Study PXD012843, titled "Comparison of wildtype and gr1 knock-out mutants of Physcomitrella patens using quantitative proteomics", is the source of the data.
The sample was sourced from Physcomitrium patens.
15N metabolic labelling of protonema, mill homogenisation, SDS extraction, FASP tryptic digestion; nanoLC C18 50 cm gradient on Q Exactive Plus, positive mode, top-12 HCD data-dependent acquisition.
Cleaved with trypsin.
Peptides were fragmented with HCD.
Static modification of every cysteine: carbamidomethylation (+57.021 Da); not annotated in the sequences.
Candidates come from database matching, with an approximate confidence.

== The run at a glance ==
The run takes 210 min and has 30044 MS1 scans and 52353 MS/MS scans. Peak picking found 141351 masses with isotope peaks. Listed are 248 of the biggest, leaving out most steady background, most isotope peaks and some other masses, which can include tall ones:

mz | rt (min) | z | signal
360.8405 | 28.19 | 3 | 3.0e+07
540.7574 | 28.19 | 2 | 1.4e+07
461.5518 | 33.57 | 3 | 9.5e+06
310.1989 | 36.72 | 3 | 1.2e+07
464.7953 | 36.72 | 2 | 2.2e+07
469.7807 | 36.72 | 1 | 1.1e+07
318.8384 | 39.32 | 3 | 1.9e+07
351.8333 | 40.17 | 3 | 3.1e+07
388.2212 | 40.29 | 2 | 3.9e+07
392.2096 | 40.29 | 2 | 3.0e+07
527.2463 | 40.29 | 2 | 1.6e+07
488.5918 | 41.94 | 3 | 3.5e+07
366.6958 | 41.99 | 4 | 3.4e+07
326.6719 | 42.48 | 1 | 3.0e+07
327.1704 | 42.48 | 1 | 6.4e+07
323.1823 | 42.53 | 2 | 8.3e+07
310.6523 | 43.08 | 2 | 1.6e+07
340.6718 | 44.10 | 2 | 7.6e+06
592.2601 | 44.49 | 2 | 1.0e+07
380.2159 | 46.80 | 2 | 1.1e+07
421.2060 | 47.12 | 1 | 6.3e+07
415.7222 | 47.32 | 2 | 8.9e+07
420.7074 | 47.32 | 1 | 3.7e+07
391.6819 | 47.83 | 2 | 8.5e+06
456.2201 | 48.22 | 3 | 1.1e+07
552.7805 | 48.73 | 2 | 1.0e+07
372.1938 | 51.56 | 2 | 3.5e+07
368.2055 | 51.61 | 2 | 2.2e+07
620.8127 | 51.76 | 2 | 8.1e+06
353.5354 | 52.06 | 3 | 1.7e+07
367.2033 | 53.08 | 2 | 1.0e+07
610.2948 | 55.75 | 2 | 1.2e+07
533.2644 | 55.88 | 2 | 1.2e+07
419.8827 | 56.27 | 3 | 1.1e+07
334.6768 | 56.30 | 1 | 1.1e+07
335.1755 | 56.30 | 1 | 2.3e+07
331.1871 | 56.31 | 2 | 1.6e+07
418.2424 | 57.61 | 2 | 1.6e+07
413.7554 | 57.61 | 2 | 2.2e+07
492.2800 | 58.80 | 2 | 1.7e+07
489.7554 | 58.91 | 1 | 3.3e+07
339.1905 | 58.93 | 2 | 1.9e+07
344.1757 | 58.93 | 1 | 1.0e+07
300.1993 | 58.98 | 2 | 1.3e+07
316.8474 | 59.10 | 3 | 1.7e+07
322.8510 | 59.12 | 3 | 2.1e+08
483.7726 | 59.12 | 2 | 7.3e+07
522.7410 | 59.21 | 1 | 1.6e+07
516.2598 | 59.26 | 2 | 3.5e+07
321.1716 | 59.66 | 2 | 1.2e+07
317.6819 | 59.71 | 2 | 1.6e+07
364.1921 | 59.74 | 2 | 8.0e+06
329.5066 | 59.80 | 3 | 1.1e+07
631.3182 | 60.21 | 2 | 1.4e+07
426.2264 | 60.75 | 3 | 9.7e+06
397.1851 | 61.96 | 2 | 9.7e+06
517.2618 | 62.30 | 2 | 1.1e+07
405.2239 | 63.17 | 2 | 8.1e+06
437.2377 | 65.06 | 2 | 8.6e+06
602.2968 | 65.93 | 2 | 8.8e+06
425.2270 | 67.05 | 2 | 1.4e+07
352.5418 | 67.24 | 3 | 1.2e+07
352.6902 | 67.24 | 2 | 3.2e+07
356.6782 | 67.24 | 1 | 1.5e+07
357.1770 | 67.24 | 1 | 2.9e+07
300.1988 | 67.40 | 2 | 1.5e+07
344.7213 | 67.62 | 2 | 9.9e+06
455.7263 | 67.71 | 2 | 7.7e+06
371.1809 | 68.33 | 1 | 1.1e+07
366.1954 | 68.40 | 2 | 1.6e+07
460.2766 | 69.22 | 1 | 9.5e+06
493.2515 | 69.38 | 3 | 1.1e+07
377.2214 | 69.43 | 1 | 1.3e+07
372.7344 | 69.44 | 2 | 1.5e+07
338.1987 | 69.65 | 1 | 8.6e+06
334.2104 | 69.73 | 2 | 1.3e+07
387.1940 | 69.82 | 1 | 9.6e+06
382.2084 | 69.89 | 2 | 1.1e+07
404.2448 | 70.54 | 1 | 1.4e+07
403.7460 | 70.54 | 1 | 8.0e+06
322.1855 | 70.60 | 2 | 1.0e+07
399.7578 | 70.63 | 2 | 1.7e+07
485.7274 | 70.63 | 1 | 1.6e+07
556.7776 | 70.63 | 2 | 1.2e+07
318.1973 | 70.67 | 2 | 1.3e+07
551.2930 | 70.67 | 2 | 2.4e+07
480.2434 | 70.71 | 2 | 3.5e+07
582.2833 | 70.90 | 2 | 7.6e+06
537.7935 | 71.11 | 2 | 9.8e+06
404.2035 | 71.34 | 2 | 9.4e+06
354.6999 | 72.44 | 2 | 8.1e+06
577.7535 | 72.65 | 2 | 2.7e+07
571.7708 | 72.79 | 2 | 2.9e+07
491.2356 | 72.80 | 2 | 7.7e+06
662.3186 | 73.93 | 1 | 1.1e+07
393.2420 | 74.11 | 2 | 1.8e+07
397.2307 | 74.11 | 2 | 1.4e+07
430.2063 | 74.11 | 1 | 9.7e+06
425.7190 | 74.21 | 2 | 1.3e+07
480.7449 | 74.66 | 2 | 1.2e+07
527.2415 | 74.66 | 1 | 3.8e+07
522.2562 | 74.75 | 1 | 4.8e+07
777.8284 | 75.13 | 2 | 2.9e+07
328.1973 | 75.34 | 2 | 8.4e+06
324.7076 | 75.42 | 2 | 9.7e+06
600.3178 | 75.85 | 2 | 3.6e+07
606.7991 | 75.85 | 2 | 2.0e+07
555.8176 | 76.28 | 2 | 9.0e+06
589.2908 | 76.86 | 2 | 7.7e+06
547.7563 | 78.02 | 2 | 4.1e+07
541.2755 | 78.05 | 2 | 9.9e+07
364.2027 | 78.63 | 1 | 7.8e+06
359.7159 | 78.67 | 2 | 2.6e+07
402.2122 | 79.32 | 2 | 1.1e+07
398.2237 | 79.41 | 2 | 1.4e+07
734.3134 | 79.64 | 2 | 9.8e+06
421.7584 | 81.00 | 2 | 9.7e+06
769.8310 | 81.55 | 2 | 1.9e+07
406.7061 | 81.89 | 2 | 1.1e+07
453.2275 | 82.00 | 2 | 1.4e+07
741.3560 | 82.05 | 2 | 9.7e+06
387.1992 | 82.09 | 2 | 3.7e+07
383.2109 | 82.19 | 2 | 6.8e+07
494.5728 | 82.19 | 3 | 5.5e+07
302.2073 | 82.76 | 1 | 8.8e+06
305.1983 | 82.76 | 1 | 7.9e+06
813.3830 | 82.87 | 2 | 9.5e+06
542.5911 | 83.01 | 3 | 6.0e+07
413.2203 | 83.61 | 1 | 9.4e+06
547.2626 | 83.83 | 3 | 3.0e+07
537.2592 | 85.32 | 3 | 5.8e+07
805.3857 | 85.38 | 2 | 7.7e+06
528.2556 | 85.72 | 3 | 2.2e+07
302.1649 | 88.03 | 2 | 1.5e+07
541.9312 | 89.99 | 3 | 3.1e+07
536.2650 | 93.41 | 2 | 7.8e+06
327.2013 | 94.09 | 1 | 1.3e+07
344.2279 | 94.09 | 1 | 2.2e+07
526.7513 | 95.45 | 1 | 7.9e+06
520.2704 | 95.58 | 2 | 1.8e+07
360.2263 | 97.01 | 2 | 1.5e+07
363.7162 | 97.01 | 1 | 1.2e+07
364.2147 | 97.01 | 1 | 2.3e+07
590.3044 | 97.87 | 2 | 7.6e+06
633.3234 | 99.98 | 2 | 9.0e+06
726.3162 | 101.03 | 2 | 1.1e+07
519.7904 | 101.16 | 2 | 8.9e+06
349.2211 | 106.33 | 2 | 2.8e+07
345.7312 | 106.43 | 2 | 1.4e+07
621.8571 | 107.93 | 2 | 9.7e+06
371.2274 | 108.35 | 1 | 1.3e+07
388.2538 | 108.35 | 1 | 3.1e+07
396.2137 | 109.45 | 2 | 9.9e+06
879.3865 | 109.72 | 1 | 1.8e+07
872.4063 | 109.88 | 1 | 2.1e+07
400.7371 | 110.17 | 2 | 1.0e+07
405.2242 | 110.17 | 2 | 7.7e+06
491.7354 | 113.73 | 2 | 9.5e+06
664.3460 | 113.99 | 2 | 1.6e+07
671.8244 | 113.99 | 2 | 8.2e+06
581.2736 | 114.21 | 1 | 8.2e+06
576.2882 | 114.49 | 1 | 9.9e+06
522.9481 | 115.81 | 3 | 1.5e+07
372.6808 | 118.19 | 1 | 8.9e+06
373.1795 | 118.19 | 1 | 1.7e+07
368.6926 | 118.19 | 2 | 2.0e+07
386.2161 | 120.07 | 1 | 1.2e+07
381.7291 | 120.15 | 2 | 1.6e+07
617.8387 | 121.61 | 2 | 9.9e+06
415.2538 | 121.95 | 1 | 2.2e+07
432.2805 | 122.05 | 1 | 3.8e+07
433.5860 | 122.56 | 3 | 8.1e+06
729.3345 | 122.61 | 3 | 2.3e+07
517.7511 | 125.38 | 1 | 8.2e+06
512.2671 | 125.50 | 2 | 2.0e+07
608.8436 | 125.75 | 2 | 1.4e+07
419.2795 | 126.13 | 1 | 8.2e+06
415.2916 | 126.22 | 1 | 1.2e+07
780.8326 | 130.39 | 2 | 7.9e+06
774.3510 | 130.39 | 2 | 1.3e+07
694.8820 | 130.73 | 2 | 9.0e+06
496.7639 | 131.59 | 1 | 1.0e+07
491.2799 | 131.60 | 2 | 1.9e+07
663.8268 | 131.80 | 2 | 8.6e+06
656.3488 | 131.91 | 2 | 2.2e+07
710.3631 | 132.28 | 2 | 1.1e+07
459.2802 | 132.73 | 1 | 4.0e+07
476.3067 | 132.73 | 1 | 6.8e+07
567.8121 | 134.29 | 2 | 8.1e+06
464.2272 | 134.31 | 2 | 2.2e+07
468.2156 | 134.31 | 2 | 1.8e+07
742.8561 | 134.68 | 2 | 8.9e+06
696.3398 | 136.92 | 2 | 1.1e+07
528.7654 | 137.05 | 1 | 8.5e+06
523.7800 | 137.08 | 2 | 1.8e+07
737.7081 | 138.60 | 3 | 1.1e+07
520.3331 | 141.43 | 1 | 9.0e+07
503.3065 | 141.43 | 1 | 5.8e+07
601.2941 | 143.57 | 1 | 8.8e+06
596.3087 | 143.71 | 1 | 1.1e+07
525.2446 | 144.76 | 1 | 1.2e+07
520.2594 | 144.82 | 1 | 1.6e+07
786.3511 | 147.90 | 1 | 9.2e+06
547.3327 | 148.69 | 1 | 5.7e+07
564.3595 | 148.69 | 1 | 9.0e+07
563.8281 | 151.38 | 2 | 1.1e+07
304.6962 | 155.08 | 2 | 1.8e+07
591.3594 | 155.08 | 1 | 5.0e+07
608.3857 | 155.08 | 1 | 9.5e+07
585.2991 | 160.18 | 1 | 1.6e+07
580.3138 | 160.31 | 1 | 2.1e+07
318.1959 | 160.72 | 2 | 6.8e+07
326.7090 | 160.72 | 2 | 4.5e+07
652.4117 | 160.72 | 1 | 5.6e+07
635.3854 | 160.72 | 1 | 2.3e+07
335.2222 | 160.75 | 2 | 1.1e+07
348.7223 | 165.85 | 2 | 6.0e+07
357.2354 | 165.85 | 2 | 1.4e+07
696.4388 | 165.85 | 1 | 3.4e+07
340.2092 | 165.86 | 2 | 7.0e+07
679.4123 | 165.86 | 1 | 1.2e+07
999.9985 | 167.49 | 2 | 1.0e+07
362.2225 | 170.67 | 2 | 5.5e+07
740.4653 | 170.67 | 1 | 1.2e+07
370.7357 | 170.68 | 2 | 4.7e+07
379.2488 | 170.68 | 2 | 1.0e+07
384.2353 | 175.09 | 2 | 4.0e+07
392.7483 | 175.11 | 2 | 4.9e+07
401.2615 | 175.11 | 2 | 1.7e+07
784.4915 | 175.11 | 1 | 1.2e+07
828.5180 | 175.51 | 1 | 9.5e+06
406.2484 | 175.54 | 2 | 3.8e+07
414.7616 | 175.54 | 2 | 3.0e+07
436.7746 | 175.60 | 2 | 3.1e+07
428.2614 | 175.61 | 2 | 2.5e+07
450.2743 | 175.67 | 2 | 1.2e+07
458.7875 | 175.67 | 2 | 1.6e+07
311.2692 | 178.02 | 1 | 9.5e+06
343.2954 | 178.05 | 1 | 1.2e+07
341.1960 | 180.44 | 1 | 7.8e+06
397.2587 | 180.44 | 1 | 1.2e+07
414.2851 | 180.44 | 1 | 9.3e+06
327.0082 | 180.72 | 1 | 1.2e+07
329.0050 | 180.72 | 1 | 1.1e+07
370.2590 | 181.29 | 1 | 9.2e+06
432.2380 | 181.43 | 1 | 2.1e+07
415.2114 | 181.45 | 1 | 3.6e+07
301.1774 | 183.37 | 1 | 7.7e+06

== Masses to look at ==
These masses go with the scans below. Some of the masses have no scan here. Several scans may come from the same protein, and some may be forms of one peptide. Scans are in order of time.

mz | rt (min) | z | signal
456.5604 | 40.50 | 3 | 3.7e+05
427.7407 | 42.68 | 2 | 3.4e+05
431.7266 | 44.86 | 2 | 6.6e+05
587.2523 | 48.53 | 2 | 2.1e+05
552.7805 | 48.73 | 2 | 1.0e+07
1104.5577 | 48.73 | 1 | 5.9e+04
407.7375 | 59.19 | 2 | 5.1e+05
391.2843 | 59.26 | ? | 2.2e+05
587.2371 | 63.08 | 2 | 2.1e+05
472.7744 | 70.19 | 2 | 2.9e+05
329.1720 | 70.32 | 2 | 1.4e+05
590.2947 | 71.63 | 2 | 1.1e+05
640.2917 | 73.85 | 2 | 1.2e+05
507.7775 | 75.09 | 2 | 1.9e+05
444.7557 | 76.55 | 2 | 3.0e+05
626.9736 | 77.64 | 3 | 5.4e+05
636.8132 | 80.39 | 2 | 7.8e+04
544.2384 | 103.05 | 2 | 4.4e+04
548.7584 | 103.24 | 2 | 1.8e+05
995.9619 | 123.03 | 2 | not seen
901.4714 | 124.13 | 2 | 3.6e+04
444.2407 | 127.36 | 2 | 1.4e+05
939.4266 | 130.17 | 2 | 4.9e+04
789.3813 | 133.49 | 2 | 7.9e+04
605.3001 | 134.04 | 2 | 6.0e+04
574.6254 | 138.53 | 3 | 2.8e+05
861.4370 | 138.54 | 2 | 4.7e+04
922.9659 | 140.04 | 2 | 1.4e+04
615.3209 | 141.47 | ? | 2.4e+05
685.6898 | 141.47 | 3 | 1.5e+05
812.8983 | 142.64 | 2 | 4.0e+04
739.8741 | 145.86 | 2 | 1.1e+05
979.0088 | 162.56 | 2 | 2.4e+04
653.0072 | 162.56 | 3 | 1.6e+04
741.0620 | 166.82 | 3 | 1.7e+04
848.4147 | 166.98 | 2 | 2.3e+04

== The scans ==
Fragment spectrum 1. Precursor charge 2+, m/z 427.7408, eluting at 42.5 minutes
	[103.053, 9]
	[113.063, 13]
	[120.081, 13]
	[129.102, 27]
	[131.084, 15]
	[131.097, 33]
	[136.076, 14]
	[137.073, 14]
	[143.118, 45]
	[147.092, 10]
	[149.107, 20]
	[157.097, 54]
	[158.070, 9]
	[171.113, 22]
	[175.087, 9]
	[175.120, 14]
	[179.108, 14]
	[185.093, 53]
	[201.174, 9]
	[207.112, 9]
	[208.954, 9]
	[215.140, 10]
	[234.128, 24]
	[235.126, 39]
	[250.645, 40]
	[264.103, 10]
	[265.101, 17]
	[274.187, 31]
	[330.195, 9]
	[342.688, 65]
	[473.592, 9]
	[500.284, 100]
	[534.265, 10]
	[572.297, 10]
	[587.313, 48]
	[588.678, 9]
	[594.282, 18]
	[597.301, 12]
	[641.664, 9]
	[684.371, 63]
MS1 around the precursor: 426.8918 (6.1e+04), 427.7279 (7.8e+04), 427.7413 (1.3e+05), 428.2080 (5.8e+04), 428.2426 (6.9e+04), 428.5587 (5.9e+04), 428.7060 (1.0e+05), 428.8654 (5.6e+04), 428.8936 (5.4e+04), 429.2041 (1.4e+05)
Identified fragments:
175.120  y1 +R
274.187  y2 +V
500.284  y4 +PE
250.645  y4 2+
587.313  y5 +S
684.371  y6 +P
342.688  y6 2+
171.113  b2 +VA
143.118  a2
157.097  PS-CO internal
185.093  PS internal
Possible sequences:
1. VAPSPEVR - almost certain

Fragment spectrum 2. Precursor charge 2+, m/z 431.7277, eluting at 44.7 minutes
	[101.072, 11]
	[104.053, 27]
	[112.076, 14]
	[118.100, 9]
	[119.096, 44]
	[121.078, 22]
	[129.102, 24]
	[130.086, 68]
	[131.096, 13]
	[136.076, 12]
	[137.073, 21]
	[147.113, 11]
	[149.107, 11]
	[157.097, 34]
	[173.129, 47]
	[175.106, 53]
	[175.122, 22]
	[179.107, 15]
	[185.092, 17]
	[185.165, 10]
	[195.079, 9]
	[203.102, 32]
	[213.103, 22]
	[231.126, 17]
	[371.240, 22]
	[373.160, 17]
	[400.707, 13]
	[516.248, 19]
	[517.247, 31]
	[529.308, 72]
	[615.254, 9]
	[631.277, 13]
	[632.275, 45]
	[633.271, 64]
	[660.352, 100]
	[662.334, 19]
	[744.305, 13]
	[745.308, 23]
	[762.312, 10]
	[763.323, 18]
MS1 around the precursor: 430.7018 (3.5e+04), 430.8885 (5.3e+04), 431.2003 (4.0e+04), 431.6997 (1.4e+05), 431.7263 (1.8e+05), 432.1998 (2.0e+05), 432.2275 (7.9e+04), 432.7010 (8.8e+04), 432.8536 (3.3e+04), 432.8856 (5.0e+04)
Identified fragments:
175.122  y1 +R
371.240  y3 +PV
529.308  y5 +GT
660.352  y6 +M
203.102  b2 +TT
185.092  b2-H2O
175.106  a2
104.053  imm M
Possible sequences:
1. TTMGTPVR - almost certain

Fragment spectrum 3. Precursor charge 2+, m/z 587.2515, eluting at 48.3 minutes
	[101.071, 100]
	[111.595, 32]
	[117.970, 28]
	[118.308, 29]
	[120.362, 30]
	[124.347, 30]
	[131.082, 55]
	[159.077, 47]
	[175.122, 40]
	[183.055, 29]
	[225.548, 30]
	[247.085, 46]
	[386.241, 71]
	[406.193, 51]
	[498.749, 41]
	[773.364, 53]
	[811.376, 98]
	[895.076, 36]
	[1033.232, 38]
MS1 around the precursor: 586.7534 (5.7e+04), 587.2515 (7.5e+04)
Identified fragments: nothing assigned
Possible sequences: not identified

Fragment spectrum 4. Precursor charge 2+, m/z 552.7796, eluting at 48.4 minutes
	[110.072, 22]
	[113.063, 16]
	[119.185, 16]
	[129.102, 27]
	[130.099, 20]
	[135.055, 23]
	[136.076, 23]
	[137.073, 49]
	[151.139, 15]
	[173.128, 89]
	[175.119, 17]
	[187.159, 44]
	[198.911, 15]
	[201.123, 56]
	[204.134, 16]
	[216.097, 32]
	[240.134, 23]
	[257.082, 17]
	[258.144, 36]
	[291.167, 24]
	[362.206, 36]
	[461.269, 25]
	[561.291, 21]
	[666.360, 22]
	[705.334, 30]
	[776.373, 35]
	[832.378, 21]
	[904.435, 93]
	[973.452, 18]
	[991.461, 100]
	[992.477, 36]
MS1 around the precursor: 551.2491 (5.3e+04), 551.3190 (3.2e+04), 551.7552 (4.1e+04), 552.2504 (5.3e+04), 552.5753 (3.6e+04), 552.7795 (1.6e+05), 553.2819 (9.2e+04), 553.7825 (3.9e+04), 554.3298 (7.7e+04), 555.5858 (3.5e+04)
Identified fragments:
204.134  y2 +GK
291.167  y3 +S
362.206  y4 +A
461.269  y5 +V
705.334  y7 +DE
776.373  y8 +A
904.435  y10 +GA
991.461  y11 +S
201.123  b2 +IS
258.144  b3 +G
129.102  y1-H2O
973.452  y11-H2O
240.134  b3-H2O
173.128  a2
216.097  SGA internal
Possible sequences:
1. ISGAADEVASGK - almost certain

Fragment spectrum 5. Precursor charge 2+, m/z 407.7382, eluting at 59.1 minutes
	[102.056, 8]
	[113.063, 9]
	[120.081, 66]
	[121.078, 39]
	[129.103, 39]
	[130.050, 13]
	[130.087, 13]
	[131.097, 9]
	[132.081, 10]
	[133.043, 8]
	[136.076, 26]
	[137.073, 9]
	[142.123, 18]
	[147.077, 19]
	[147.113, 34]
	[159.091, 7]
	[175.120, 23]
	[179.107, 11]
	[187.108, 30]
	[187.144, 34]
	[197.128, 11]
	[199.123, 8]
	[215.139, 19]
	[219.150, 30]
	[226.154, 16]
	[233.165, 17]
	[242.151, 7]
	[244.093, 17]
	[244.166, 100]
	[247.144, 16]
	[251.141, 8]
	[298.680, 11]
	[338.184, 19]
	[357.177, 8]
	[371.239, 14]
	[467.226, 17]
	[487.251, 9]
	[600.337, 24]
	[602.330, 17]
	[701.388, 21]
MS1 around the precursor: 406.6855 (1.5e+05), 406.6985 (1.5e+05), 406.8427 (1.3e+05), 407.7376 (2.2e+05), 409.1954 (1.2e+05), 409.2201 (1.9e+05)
Identified fragments:
147.113  y1 +K
244.166  y2 +P
487.251  y4 +QD
600.337  y5 +I
701.388  y6 +T
215.139  b2 +LT
129.103  y1-H2O
130.087  y1-NH3
226.154  y2-H2O
197.128  b2-H2O
187.144  a2
357.177  IQD internal
Possible sequences:
1. LTIQDPK - almost certain

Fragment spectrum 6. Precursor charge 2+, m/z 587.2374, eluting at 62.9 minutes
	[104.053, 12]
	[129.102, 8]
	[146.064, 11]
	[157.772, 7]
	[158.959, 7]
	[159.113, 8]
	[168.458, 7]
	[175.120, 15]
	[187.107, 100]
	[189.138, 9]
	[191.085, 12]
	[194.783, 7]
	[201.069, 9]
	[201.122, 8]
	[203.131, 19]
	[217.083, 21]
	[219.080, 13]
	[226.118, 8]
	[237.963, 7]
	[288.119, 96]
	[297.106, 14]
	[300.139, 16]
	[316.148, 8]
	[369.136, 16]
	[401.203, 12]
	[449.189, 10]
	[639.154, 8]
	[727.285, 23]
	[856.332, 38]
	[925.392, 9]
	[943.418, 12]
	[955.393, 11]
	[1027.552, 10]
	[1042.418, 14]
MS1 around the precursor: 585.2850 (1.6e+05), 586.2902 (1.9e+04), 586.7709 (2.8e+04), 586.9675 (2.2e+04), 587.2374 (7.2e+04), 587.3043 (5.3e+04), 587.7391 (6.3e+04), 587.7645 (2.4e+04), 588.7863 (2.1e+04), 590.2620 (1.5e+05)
Identified fragments:
175.120  y1 +R
449.189  y3 +NC
727.285  y5 +YD
856.332  y6 +E
955.393  y7 +V
1042.418  y8 +S
219.080  b2 +MS
201.069  b2-H2O
300.139  b3-H2O
191.085  a2
316.148  SVE internal
104.053  imm M
Possible sequences:
1. MSVEYDNCR - almost certain

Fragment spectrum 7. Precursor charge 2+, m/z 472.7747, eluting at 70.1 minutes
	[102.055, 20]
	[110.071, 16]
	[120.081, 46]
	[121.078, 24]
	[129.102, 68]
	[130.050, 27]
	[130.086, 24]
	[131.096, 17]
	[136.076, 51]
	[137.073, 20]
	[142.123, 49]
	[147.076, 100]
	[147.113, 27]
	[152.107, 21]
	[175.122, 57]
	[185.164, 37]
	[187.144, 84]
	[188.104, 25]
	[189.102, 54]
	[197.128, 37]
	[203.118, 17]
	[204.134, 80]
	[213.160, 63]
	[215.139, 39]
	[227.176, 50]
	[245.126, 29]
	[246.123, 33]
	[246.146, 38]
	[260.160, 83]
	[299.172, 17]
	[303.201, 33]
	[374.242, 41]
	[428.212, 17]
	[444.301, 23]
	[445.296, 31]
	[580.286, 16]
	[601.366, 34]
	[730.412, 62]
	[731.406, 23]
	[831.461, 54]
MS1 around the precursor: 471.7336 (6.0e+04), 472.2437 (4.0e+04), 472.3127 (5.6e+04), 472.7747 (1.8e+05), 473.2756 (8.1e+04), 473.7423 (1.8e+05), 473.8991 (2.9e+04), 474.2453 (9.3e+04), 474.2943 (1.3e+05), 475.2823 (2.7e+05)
Identified fragments:
147.113  y1 +K
204.134  y2 +G
303.201  y3 +V
374.242  y4 +A
601.366  y6 +NI
730.412  y7 +E
831.461  y8 +T
215.139  b2 +LT
129.102  y1-H2O
130.086  y1-NH3
197.128  b2-H2O
187.144  a2
299.172  NIA internal
428.212  ENIA internal
102.055  imm E
Possible sequences:
1. LTENIAVGK - almost certain

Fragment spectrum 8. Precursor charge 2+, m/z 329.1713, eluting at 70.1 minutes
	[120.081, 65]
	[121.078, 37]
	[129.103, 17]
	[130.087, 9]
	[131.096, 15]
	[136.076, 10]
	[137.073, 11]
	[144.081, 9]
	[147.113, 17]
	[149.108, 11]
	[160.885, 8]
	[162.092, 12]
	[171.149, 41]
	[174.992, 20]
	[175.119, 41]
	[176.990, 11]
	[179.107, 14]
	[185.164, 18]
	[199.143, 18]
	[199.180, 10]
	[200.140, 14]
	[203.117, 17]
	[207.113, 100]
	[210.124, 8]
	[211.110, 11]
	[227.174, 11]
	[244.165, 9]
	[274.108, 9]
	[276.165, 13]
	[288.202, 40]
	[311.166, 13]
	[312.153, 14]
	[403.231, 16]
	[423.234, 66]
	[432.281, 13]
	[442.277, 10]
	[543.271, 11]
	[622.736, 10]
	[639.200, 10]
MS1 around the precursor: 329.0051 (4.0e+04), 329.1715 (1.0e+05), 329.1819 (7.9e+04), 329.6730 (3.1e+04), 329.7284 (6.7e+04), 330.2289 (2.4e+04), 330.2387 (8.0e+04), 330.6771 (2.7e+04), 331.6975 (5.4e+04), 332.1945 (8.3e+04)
Identified fragments: nothing assigned
Possible sequences: unknown

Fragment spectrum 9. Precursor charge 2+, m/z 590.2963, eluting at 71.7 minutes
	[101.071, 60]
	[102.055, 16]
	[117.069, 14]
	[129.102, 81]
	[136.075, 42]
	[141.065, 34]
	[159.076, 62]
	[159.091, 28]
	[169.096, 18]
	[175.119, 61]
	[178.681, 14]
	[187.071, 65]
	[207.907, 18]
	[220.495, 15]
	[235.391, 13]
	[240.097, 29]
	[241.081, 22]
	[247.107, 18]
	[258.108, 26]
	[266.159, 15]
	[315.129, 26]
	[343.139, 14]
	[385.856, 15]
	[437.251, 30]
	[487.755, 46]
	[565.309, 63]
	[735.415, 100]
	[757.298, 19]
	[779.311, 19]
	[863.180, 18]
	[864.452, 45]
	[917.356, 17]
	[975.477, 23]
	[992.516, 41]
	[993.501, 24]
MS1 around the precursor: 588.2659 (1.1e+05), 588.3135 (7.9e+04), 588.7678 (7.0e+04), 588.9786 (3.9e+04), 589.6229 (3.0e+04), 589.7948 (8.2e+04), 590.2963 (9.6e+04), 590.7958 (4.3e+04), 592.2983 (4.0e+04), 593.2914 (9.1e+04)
Identified fragments:
175.119  y1 +R
437.251  y3 +YV
565.309  y4 +Q
735.415  y6 +GI
864.452  y7 +E
992.516  y8 +Q
187.071  b2 +GE
315.129  b3 +Q
487.755  y8-H2O 2+
159.076  a2
240.097  EQ-H2O internal
258.108  EQ internal
101.071  imm Q
102.055  imm E
136.075  imm Y
Possible sequences:
1. GEQEGIQYVR with an M+1 precursor - almost certain

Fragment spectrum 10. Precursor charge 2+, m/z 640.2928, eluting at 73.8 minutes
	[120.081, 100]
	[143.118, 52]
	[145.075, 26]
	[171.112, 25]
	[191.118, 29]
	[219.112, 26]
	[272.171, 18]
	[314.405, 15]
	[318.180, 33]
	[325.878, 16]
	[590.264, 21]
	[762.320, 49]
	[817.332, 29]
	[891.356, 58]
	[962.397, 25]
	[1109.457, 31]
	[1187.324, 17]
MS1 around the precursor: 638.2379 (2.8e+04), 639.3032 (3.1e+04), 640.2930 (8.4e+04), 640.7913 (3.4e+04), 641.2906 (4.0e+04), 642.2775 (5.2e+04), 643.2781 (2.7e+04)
Identified fragments:
272.171  y2 +PR
590.264  y5 +CGT
762.320  y7 +GD
891.356  y8 +E
962.397  y9 +A
1109.457  y10 +F
171.112  b2 +AV
318.180  b3 +F
143.118  a2
191.118  FA-CO internal
219.112  FA internal
120.081  imm F
Possible sequences:
1. AVFAEGDCGTPR - almost certain

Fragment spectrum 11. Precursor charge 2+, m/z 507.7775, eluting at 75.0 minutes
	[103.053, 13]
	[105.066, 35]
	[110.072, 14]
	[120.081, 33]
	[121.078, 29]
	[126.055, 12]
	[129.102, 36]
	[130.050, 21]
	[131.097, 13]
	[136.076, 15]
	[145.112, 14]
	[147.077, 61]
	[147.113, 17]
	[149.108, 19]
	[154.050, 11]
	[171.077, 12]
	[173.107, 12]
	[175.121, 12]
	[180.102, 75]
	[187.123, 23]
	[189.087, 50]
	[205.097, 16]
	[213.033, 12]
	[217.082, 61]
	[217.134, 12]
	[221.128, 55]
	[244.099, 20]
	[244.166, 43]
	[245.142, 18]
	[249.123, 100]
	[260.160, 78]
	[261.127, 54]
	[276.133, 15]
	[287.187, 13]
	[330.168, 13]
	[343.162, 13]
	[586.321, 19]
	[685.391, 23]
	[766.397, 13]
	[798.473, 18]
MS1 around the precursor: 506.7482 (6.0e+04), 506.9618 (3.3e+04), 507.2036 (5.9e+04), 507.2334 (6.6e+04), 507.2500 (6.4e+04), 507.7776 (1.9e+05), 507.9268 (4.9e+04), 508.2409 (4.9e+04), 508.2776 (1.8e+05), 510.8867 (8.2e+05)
Identified fragments:
147.113  y1 +K
244.166  y2 +P
586.321  y5 +ENV
685.391  y6 +V
798.473  y7 +L
217.082  b2 +SE
330.168  b3 +L
129.102  y1-H2O
189.087  a2
343.162  VEN internal
Possible sequences:
1. SELVENVPK - almost certain

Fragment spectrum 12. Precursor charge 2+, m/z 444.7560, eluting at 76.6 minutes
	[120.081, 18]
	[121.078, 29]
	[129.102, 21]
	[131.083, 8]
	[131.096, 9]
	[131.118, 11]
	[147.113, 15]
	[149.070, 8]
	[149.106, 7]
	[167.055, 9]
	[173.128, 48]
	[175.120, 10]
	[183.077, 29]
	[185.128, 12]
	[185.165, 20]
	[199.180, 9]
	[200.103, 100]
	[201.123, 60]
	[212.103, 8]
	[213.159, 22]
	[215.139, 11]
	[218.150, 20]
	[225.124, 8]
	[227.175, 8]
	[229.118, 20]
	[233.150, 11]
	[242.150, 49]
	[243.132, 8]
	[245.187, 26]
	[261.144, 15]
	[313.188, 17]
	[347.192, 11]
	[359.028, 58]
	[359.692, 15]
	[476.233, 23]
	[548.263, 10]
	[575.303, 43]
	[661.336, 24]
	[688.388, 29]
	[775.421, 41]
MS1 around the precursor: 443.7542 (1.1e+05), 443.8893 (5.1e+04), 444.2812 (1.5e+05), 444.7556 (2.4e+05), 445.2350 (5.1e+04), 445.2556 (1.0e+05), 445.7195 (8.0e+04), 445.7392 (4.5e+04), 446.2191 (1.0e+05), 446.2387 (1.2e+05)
Identified fragments:
147.113  y1 +K
218.150  y2 +A
347.192  y3 +E
476.233  y4 +E
575.303  y5 +V
688.388  y6 +I
775.421  y7 +S
201.123  b2 +LS
129.102  y1-H2O
173.128  a2
Possible sequences:
1. LSIVEEAK - almost certain

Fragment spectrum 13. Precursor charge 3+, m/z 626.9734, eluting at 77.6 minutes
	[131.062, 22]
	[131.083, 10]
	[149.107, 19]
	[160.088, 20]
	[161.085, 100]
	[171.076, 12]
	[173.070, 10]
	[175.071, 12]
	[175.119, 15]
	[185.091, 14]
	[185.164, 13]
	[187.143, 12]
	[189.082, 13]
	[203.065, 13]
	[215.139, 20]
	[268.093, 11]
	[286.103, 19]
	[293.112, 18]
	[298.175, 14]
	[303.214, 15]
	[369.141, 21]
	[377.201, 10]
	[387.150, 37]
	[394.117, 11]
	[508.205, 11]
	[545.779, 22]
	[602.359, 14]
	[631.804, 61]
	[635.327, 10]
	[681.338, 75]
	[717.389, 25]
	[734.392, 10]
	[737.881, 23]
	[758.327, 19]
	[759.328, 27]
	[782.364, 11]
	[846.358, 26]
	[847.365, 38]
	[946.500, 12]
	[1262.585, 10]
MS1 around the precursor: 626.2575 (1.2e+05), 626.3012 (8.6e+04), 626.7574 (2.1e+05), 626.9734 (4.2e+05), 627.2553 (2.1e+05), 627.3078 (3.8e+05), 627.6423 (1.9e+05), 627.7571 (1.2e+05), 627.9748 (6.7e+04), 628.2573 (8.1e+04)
Identified fragments:
175.119  y1 +R
303.214  y2 +K
602.359  y5 +AVE
717.389  y6 +D
946.500  y8 +TQ
545.779  y10 2+ +GS
1262.585  y12 +GD
631.804  y12 2+
681.338  y13 2+ +V
737.881  y14 2+ +I
203.065  b2 +DS
286.103  b3-H2O
387.150  b4-H2O
175.071  a2
187.143  TI-CO internal
215.139  TI internal
Possible sequences:
1. DSTTIVGDGSTQDAVEKR - almost certain

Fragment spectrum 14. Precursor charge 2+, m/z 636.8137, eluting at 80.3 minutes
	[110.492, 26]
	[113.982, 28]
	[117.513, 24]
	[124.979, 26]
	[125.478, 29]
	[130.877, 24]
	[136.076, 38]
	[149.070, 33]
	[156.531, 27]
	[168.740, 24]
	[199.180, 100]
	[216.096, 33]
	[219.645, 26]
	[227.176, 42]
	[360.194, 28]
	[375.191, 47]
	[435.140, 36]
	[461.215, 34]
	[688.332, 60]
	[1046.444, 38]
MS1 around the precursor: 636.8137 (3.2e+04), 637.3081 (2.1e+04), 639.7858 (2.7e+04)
Identified fragments:
461.215  y4
688.332  y7 +GGI
1046.444  y10 +NDE
227.176  b2 +LL
199.180  a2
Possible sequences:
1. LLNDEGGIGNDR - highly likely

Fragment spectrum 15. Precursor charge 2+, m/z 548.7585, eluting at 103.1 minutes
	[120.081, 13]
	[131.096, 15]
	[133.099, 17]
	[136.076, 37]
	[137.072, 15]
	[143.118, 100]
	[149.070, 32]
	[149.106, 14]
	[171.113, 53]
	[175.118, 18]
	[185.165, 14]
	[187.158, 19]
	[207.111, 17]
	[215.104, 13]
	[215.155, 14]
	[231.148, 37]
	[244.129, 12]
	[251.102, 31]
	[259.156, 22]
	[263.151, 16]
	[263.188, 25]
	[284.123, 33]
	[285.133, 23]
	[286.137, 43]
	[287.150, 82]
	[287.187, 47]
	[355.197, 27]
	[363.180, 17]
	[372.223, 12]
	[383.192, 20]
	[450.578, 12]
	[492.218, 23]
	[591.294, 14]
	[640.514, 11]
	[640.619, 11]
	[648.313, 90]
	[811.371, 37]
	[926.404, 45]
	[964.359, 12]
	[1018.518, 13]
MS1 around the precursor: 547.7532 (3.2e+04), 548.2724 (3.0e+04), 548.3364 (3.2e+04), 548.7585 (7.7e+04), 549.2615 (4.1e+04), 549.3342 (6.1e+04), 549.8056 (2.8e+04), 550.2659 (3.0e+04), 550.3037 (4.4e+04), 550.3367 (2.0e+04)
Identified fragments:
175.118  y1 +R
363.180  y3 +GM
492.218  y4 +E
591.294  y5 +V
648.313  y6 +G
811.371  y7 +Y
926.404  y8 +D
171.113  b2 +GL
286.137  b3 +D
143.118  a2
136.076  imm Y
Possible sequences:
1. GLDYGVEGMR - almost certain

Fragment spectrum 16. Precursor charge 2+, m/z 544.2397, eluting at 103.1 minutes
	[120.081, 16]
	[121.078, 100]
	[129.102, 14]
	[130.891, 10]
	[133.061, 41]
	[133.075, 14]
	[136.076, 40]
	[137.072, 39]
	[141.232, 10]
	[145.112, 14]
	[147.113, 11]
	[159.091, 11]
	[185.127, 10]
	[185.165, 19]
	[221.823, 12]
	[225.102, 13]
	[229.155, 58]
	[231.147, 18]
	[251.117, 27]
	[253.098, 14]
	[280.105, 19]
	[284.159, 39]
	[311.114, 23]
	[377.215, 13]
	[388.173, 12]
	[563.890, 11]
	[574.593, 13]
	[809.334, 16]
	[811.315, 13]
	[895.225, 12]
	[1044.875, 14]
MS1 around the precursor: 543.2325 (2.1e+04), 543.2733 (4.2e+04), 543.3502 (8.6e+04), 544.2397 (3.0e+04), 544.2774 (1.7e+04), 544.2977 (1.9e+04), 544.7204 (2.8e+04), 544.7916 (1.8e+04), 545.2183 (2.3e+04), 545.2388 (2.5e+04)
Identified fragments: nothing assigned
Possible sequences: no reliable match

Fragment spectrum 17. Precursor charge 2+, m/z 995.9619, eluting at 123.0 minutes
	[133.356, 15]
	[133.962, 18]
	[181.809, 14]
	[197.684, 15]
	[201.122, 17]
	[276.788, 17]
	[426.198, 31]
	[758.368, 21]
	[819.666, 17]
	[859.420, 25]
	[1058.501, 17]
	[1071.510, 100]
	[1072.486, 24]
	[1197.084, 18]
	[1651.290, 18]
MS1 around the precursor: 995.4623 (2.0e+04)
Identified fragments:
758.368  y7
859.420  y8 +T
1071.510  y10 +PD
201.122  b2 +SI
426.198  b5-H2O
Possible sequences:
1. SIDAGAAEGFPDTPEEAANK with an M+1 precursor - about even

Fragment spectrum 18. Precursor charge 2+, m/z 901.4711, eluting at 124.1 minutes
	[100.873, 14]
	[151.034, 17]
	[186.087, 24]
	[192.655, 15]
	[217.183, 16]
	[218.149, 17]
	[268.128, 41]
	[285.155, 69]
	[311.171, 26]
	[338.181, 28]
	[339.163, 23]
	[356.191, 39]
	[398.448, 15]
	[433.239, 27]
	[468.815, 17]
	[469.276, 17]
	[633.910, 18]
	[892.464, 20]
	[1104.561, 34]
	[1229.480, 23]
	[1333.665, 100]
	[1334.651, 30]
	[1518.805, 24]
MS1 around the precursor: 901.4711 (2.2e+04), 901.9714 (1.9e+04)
Identified fragments:
218.149  y2 +AK
433.239  y4 +NT
1333.665  y12
186.087  b2 +QG
285.155  b3 +V
356.191  b4 +A
469.276  b5 +I
268.128  b3-NH3
338.181  b4-H2O
339.163  b4-NH3
892.464  prec-H2O 2+
Possible sequences:
1. QGVAITQENSLLDNTAK - highly likely

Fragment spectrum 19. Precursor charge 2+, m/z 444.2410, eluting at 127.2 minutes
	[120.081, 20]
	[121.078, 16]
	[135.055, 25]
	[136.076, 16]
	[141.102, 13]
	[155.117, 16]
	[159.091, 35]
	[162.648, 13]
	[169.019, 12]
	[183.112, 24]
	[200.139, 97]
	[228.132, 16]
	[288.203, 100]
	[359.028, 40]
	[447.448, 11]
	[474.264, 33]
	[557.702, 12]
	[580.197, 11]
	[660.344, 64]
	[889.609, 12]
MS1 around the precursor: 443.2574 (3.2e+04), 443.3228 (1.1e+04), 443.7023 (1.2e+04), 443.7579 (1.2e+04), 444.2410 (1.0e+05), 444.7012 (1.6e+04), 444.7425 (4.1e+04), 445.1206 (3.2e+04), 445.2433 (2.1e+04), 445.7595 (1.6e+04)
Identified fragments:
288.203  y2 +LR
474.264  y4 +AD
660.344  y5 +W
228.132  b2 +NL
200.139  a2
159.091  imm W
Possible sequences:
1. NLWADLR - highly likely

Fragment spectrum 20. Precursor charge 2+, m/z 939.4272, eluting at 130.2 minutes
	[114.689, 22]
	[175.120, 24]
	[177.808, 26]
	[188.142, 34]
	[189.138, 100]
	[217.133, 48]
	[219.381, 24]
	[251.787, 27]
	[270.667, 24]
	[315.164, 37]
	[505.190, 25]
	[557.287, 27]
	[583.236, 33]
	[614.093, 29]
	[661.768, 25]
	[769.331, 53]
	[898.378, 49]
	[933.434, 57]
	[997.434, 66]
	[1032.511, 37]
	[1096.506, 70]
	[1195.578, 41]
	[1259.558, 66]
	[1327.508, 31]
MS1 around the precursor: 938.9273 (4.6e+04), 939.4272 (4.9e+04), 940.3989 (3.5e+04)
Identified fragments:
175.120  y1 +R
769.331  y6
898.378  y7 +E
997.434  y8 +V
1096.506  y9 +V
1259.558  y10 +Y
505.190  b5
1032.511  y9-CH4SO
1195.578  y10-CH4SO
Possible sequences:
1. SSENSLYVVEGM(+15.99)QFDR with an M+1 precursor - highly likely

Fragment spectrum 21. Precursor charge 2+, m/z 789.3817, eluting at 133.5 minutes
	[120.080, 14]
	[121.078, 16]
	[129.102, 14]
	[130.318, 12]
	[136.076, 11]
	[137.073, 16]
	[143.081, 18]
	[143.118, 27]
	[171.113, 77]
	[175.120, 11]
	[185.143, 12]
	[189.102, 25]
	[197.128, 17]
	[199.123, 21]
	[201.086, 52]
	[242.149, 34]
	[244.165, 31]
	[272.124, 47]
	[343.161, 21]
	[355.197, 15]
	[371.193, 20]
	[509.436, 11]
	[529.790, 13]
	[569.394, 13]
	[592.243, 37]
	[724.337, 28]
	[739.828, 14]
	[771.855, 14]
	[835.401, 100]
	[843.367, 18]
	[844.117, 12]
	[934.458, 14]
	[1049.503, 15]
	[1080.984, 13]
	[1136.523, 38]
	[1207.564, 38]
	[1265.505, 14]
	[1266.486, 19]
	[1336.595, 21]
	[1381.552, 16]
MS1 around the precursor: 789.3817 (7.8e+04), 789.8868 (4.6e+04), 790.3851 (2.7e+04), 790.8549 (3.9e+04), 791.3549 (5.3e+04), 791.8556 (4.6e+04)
Identified fragments:
244.165  y2 +PK
835.401  y7
934.458  y8 +V
1049.503  y9 +D
1136.523  y10 +S
1207.564  y11 +A
1336.595  y12 +E
171.113  b2 +VA
242.149  b3 +A
371.193  b4 +E
129.102  y1-H2O
355.197  y3-H2O
143.118  a2
143.081  AA internal
197.128  VP internal
201.086  AE internal
272.124  AAE internal
343.161  AAEA internal
592.243  PSMFE internal
120.080  imm F
Possible sequences:
1. VAAEASDVPSMFEPK - almost certain

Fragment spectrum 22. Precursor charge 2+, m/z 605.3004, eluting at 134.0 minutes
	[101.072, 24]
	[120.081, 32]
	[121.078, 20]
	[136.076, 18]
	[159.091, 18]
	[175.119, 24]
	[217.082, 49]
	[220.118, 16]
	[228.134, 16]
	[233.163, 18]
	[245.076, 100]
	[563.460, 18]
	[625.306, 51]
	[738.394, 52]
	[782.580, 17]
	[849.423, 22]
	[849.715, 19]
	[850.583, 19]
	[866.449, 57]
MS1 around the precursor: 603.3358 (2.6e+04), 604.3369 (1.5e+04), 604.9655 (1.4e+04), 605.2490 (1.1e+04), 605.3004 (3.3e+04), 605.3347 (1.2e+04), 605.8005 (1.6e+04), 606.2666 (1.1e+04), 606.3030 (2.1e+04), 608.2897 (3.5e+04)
Identified fragments:
175.119  y1 +R
625.306  y4 +YTW
738.394  y5 +I
866.449  y6 +Q
245.076  b2 +DE
849.423  y6-NH3
217.082  a2
228.134  VQ internal
101.072  imm Q
136.076  imm Y
159.091  imm W
Possible sequences:
1. DEVQIYTWR - almost certain

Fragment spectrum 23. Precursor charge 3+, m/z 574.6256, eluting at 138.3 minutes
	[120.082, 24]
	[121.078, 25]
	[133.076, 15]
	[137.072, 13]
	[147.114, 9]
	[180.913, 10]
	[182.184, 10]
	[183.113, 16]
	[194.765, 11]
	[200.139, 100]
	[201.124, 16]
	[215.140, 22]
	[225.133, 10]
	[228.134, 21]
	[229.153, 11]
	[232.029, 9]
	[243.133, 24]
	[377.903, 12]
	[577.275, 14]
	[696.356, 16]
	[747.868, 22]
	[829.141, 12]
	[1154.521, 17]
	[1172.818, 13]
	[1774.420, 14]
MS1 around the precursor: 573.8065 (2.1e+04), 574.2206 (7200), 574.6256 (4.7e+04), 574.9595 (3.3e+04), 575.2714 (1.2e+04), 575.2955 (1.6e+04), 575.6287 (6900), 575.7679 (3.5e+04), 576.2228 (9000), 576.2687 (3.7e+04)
Identified fragments:
147.114  y1 +K
696.356  y5
577.275  y9 2+
747.868  y12 2+ +IEV
228.134  b2 +NL
200.139  a2
Possible sequences:
1. NLIEVAEQEYEKEK - highly likely

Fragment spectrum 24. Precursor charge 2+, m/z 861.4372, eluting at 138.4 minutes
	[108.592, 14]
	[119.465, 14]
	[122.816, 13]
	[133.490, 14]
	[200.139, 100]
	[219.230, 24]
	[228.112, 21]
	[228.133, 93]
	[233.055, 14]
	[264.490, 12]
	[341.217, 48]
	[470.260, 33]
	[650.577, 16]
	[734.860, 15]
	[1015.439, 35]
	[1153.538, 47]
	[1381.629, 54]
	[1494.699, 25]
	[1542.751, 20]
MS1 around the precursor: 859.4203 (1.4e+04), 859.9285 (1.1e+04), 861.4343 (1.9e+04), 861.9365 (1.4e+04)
Identified fragments:
1153.538  y9
1381.629  y11 +EV
228.133  b2 +NL
341.217  b3 +I
470.260  b4 +E
200.139  a2
Possible sequences:
1. NLIEVAEQEYEKEK - highly likely

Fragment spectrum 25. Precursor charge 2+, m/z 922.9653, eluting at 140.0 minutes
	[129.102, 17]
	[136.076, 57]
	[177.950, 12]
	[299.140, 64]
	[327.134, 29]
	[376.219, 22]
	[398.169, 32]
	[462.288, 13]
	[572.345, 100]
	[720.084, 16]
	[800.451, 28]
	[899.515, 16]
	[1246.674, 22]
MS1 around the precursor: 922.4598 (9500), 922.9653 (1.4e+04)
Identified fragments:
376.219  y3 +TQK
572.345  y5 +PV
800.451  y7 +LD
899.515  y8 +V
1246.674  y11 +SM(+15.99)L
327.134  b2 +YY
398.169  b3 +A
129.102  y1-H2O
299.140  a2
136.076  imm Y
Possible sequences:
1. YYAAESM(+15.99)LVLDPVTQK with an M+1 precursor - highly likely

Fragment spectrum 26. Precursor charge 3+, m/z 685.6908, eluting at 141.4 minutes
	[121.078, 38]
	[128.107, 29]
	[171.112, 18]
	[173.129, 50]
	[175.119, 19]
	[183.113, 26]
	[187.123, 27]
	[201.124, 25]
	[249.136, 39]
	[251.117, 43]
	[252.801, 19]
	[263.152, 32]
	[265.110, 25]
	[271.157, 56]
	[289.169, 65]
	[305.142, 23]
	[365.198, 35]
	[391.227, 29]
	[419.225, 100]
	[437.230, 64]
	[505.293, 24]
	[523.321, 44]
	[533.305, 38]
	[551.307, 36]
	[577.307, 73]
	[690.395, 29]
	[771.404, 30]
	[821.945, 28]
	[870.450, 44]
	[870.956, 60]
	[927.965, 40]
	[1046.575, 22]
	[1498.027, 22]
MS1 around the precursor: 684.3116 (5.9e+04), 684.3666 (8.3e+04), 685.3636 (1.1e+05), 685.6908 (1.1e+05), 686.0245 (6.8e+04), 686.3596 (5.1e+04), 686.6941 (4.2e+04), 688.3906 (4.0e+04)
Identified fragments:
175.119  y1 +R
577.307  y5
690.395  y6 +L
1046.575  y9 +LQD
771.404  y14 2+
821.945  y15 2+ +T
870.450  y16 2+ +P
927.965  y17 2+ +D
201.124  b2 +VT
183.113  b2-H2O
173.129  a2
870.956  y16 2+ M+1
Possible sequences:
1. VTDPTLSASHLQDLPGFTR - highly likely

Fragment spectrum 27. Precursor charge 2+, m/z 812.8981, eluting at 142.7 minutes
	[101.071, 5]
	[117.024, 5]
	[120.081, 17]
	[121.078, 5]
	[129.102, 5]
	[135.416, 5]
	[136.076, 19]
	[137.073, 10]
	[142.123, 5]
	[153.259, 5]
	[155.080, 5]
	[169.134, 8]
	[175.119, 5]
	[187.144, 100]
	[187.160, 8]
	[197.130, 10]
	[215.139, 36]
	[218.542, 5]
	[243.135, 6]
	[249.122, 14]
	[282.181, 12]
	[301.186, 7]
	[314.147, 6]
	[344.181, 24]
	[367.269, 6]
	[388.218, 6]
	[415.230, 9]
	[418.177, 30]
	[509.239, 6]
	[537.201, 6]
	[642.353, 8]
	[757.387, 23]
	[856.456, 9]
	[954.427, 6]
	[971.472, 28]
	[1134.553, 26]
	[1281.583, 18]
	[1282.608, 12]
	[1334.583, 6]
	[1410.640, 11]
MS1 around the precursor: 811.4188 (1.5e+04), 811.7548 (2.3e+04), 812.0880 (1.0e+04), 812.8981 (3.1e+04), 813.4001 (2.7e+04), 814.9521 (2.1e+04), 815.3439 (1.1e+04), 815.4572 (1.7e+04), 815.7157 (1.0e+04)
Identified fragments:
301.186  y3 +GPK
415.230  y4 +N
642.353  y6 +NL
757.387  y7 +D
856.456  y8 +V
971.472  y9 +D
1134.553  y10 +Y
1410.640  y12 +EF
215.139  b2 +TI
344.181  b3 +E
129.102  y1-H2O
197.130  b2-H2O
187.144  a2
155.080  GP internal
243.135  IE internal
120.081  imm F
136.076  imm Y
Possible sequences:
1. TIEFYDVDNLNGPK - almost certain

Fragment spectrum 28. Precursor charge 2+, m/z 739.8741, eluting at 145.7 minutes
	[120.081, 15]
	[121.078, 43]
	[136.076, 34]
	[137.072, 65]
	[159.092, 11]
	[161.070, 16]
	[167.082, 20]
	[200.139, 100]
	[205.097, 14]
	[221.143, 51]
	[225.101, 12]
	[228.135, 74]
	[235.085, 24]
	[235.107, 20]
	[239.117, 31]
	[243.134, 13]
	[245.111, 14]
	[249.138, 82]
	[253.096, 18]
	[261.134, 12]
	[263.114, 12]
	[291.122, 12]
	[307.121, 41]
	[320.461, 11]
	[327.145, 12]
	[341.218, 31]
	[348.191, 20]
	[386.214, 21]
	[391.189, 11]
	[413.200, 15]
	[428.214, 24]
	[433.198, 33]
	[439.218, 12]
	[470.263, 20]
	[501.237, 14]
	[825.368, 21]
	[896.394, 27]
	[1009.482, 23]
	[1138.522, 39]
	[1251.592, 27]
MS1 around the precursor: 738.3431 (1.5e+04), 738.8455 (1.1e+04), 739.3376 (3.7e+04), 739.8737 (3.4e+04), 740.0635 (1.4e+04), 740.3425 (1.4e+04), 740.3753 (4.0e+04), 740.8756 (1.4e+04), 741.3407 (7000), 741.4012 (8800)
Identified fragments:
439.218  y3 +YEK
825.368  y6 +EQE
896.394  y7 +A
1009.482  y8 +I
1138.522  y9 +E
1251.592  y10 +I
228.135  b2 +NL
341.218  b3 +I
470.263  b4 +E
200.139  a2
136.076  imm Y
Possible sequences:
1. NLIEIAEQEYEK - almost certain

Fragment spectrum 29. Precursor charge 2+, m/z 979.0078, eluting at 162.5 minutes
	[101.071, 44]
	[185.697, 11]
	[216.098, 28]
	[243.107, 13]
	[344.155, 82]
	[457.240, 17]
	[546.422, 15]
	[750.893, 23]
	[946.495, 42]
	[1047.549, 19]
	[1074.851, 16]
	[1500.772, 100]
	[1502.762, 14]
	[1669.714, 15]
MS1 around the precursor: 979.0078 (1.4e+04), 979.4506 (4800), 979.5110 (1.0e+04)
Identified fragments:
946.495  y8
1047.549  y9 +T
1500.772  y13
750.893  y13 2+
216.098  b2 +TN
344.155  b3 +Q
457.240  b4 +L
243.107  NQ internal
101.071  imm Q
Possible sequences:
1. TNQLPNLETPGEVFELR - highly likely

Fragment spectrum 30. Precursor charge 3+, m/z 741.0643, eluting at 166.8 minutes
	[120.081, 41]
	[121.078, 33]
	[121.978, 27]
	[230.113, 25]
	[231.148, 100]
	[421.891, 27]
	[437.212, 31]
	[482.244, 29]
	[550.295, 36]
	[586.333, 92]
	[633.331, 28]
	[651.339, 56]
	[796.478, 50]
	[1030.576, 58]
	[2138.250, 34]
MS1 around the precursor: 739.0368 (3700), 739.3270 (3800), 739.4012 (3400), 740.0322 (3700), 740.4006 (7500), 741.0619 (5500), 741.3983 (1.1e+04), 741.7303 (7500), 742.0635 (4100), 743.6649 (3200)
Identified fragments:
586.333  y5
796.478  y7 +PL
1030.576  y9 +FS
437.212  b4
550.295  b5 +I
651.339  b6 +T
633.331  b6-H2O
120.081  imm F
Possible sequences:
1. DHALITPESQVFSPLPGWVK - highly likely

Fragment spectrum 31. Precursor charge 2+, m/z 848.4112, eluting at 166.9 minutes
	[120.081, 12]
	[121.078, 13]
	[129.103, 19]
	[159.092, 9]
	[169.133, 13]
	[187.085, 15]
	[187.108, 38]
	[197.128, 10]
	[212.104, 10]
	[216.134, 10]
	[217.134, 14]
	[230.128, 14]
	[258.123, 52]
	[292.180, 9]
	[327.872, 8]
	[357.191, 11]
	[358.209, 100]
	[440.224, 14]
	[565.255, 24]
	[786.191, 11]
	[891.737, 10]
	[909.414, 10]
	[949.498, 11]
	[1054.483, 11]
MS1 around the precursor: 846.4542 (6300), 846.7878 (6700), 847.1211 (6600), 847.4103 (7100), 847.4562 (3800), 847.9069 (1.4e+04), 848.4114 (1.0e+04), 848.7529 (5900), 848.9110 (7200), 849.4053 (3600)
Identified fragments:
358.209  y4
949.498  y9
258.123  b2 +AW
357.191  b3 +V
129.103  y1-H2O
187.108  y2-NH3
230.128  a2
169.133  VP-CO internal
197.128  VP internal
212.104  PGG internal
159.092  imm W
Possible sequences:
1. AWVEEMLDYTVPGGK with an M+1 precursor - highly likely

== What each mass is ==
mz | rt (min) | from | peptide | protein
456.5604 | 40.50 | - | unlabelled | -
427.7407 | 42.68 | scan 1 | VAPSPEVR | Peptidase M6-like domain-containing protein (A9TDY7)
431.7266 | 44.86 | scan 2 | TTMGTPVR | Ribosomal protein (A9S177)
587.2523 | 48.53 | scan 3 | unlabelled | -
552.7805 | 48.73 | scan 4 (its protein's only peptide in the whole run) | ISGAADEVASGK | Cyanobacterial aminoacyl-tRNA synthetase CAAD domain-containing protein (A0A2K1IU30) (rests on one peptide)
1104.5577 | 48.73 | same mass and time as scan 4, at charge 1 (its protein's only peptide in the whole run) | ISGAADEVASGK | Cyanobacterial aminoacyl-tRNA synthetase CAAD domain-containing protein (A0A2K1IU30) (rests on one peptide)
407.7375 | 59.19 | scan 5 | LTIQDPK | NTMC2Type1.1
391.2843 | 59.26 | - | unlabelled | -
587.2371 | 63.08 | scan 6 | MSVEYDNCR | a variant or close relative of RuBisCO large subunit-binding protein subunit beta, chloroplastic (A9TNZ2)
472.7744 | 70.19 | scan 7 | LTENIAVGK | Methyltransferase (A9S2J8)
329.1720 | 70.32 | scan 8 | unlabelled | -
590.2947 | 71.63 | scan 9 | GEQEGIQYVR with an M+1 precursor | aspartate--tRNA ligase (A0A7I4C6V1)
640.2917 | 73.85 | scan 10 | AVFAEGDCGTPR | Glucose-6-phosphate isomerase (A0A2K1IAL8)
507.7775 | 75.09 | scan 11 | SELVENVPK | NTMC2Type1.1
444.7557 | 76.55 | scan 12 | LSIVEEAK | 40S ribosomal protein S4 (A0A2K1KCW3)
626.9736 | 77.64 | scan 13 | DSTTIVGDGSTQDAVEKR | RuBisCO large subunit-binding protein subunit beta, chloroplastic (A9TNZ2)
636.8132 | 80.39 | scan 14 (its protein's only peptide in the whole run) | LLNDEGGIGNDR | Uncharacterized protein (A0A2K1IQC0) (rests on one peptide)
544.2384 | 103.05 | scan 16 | unlabelled | -
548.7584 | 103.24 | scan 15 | GLDYGVEGMR | peptidylprolyl isomerase (A0A2K1J2P2)
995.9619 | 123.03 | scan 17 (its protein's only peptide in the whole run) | SIDAGAAEGFPDTPEEAANK with an M+1 precursor (uncertain) | Phospholipase D (A0A2K1IV70), if the peptide is right (rests on one peptide)
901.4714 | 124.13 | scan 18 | QGVAITQENSLLDNTAK | Glucose-6-phosphate isomerase (A0A2K1IAL8)
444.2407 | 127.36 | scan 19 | NLWADLR | Methyltransferase (A9S2J8)
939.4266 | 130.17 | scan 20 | SSENSLYVVEGM(+15.99)QFDR with an M+1 precursor | a variant or close relative of RuBisCO large subunit-binding protein subunit beta, chloroplastic (A9TNZ2)
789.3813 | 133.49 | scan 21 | VAAEASDVPSMFEPK | Glucose-6-phosphate isomerase (A0A2K1IAL8)
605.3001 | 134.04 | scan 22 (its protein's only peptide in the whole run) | DEVQIYTWR | Histone deacetylase complex subunit SAP18 (A0A2K1JJ56) (rests on one peptide)
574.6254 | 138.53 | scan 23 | NLIEVAEQEYEKEK | a variant or close relative of RuBisCO large subunit-binding protein subunit beta, chloroplastic (A9TNZ2)
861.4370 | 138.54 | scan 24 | NLIEVAEQEYEKEK | a variant or close relative of RuBisCO large subunit-binding protein subunit beta, chloroplastic (A9TNZ2)
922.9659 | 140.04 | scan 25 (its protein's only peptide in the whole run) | YYAAESM(+15.99)LVLDPVTQK with an M+1 precursor | Divinyl chlorophyllide a 8-vinyl-reductase, chloroplastic (A9SY59) (rests on one peptide)
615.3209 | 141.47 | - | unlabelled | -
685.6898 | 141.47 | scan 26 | VTDPTLSASHLQDLPGFTR | Cupin type-2 domain-containing protein (A9RUJ1)
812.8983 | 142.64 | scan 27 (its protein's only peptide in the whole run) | TIEFYDVDNLNGPK | CpSecY (A9RLI7) (rests on one peptide)
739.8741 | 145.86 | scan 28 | NLIEIAEQEYEK | RuBisCO large subunit-binding protein subunit beta, chloroplastic (A9TNZ2)
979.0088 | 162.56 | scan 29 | TNQLPNLETPGEVFELR | Cupin type-2 domain-containing protein (A9RUJ1)
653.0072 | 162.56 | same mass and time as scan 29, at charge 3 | TNQLPNLETPGEVFELR | Cupin type-2 domain-containing protein (A9RUJ1)
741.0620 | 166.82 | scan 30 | DHALITPESQVFSPLPGWVK | Cupin type-2 domain-containing protein (A9RUJ1)
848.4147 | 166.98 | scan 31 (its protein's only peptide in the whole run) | AWVEEMLDYTVPGGK with an M+1 precursor | Farnesyl diphosphate synthase (A9SPQ1) (rests on one peptide)

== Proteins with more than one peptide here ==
- Scans 5 and 11: 2 peptides of NTMC2Type1.1 protein (NTMC2Type1.1, A0JJW9). These scans cover residues 315-321 and 349-357 of its 538 residues.
- Scans 6, 13, 20, 23, 24 and 28: 5 peptides of RuBisCO large subunit-binding protein subunit beta, chloroplastic (LOC112278348, A9TNZ2) or of its close relatives.
- Scans 7 and 19: 2 peptides of Methyltransferase (LOC112280962, A9S2J8). These scans cover residues 390-398 and 439-445 of its 600 residues.
- Scans 10, 18 and 21: 3 peptides of Glucose-6-phosphate isomerase (LOC112278436, A0A2K1IAL8). These scans cover residues 84-98, 307-323 and 618-629 of its 646 residues.
- Scans 26, 29 and 30: 3 peptides of Cupin type-2 domain-containing protein (LOC112286678, A9RUJ1). These scans cover residues 53-71, 77-96 and 201-217 of its 312 residues.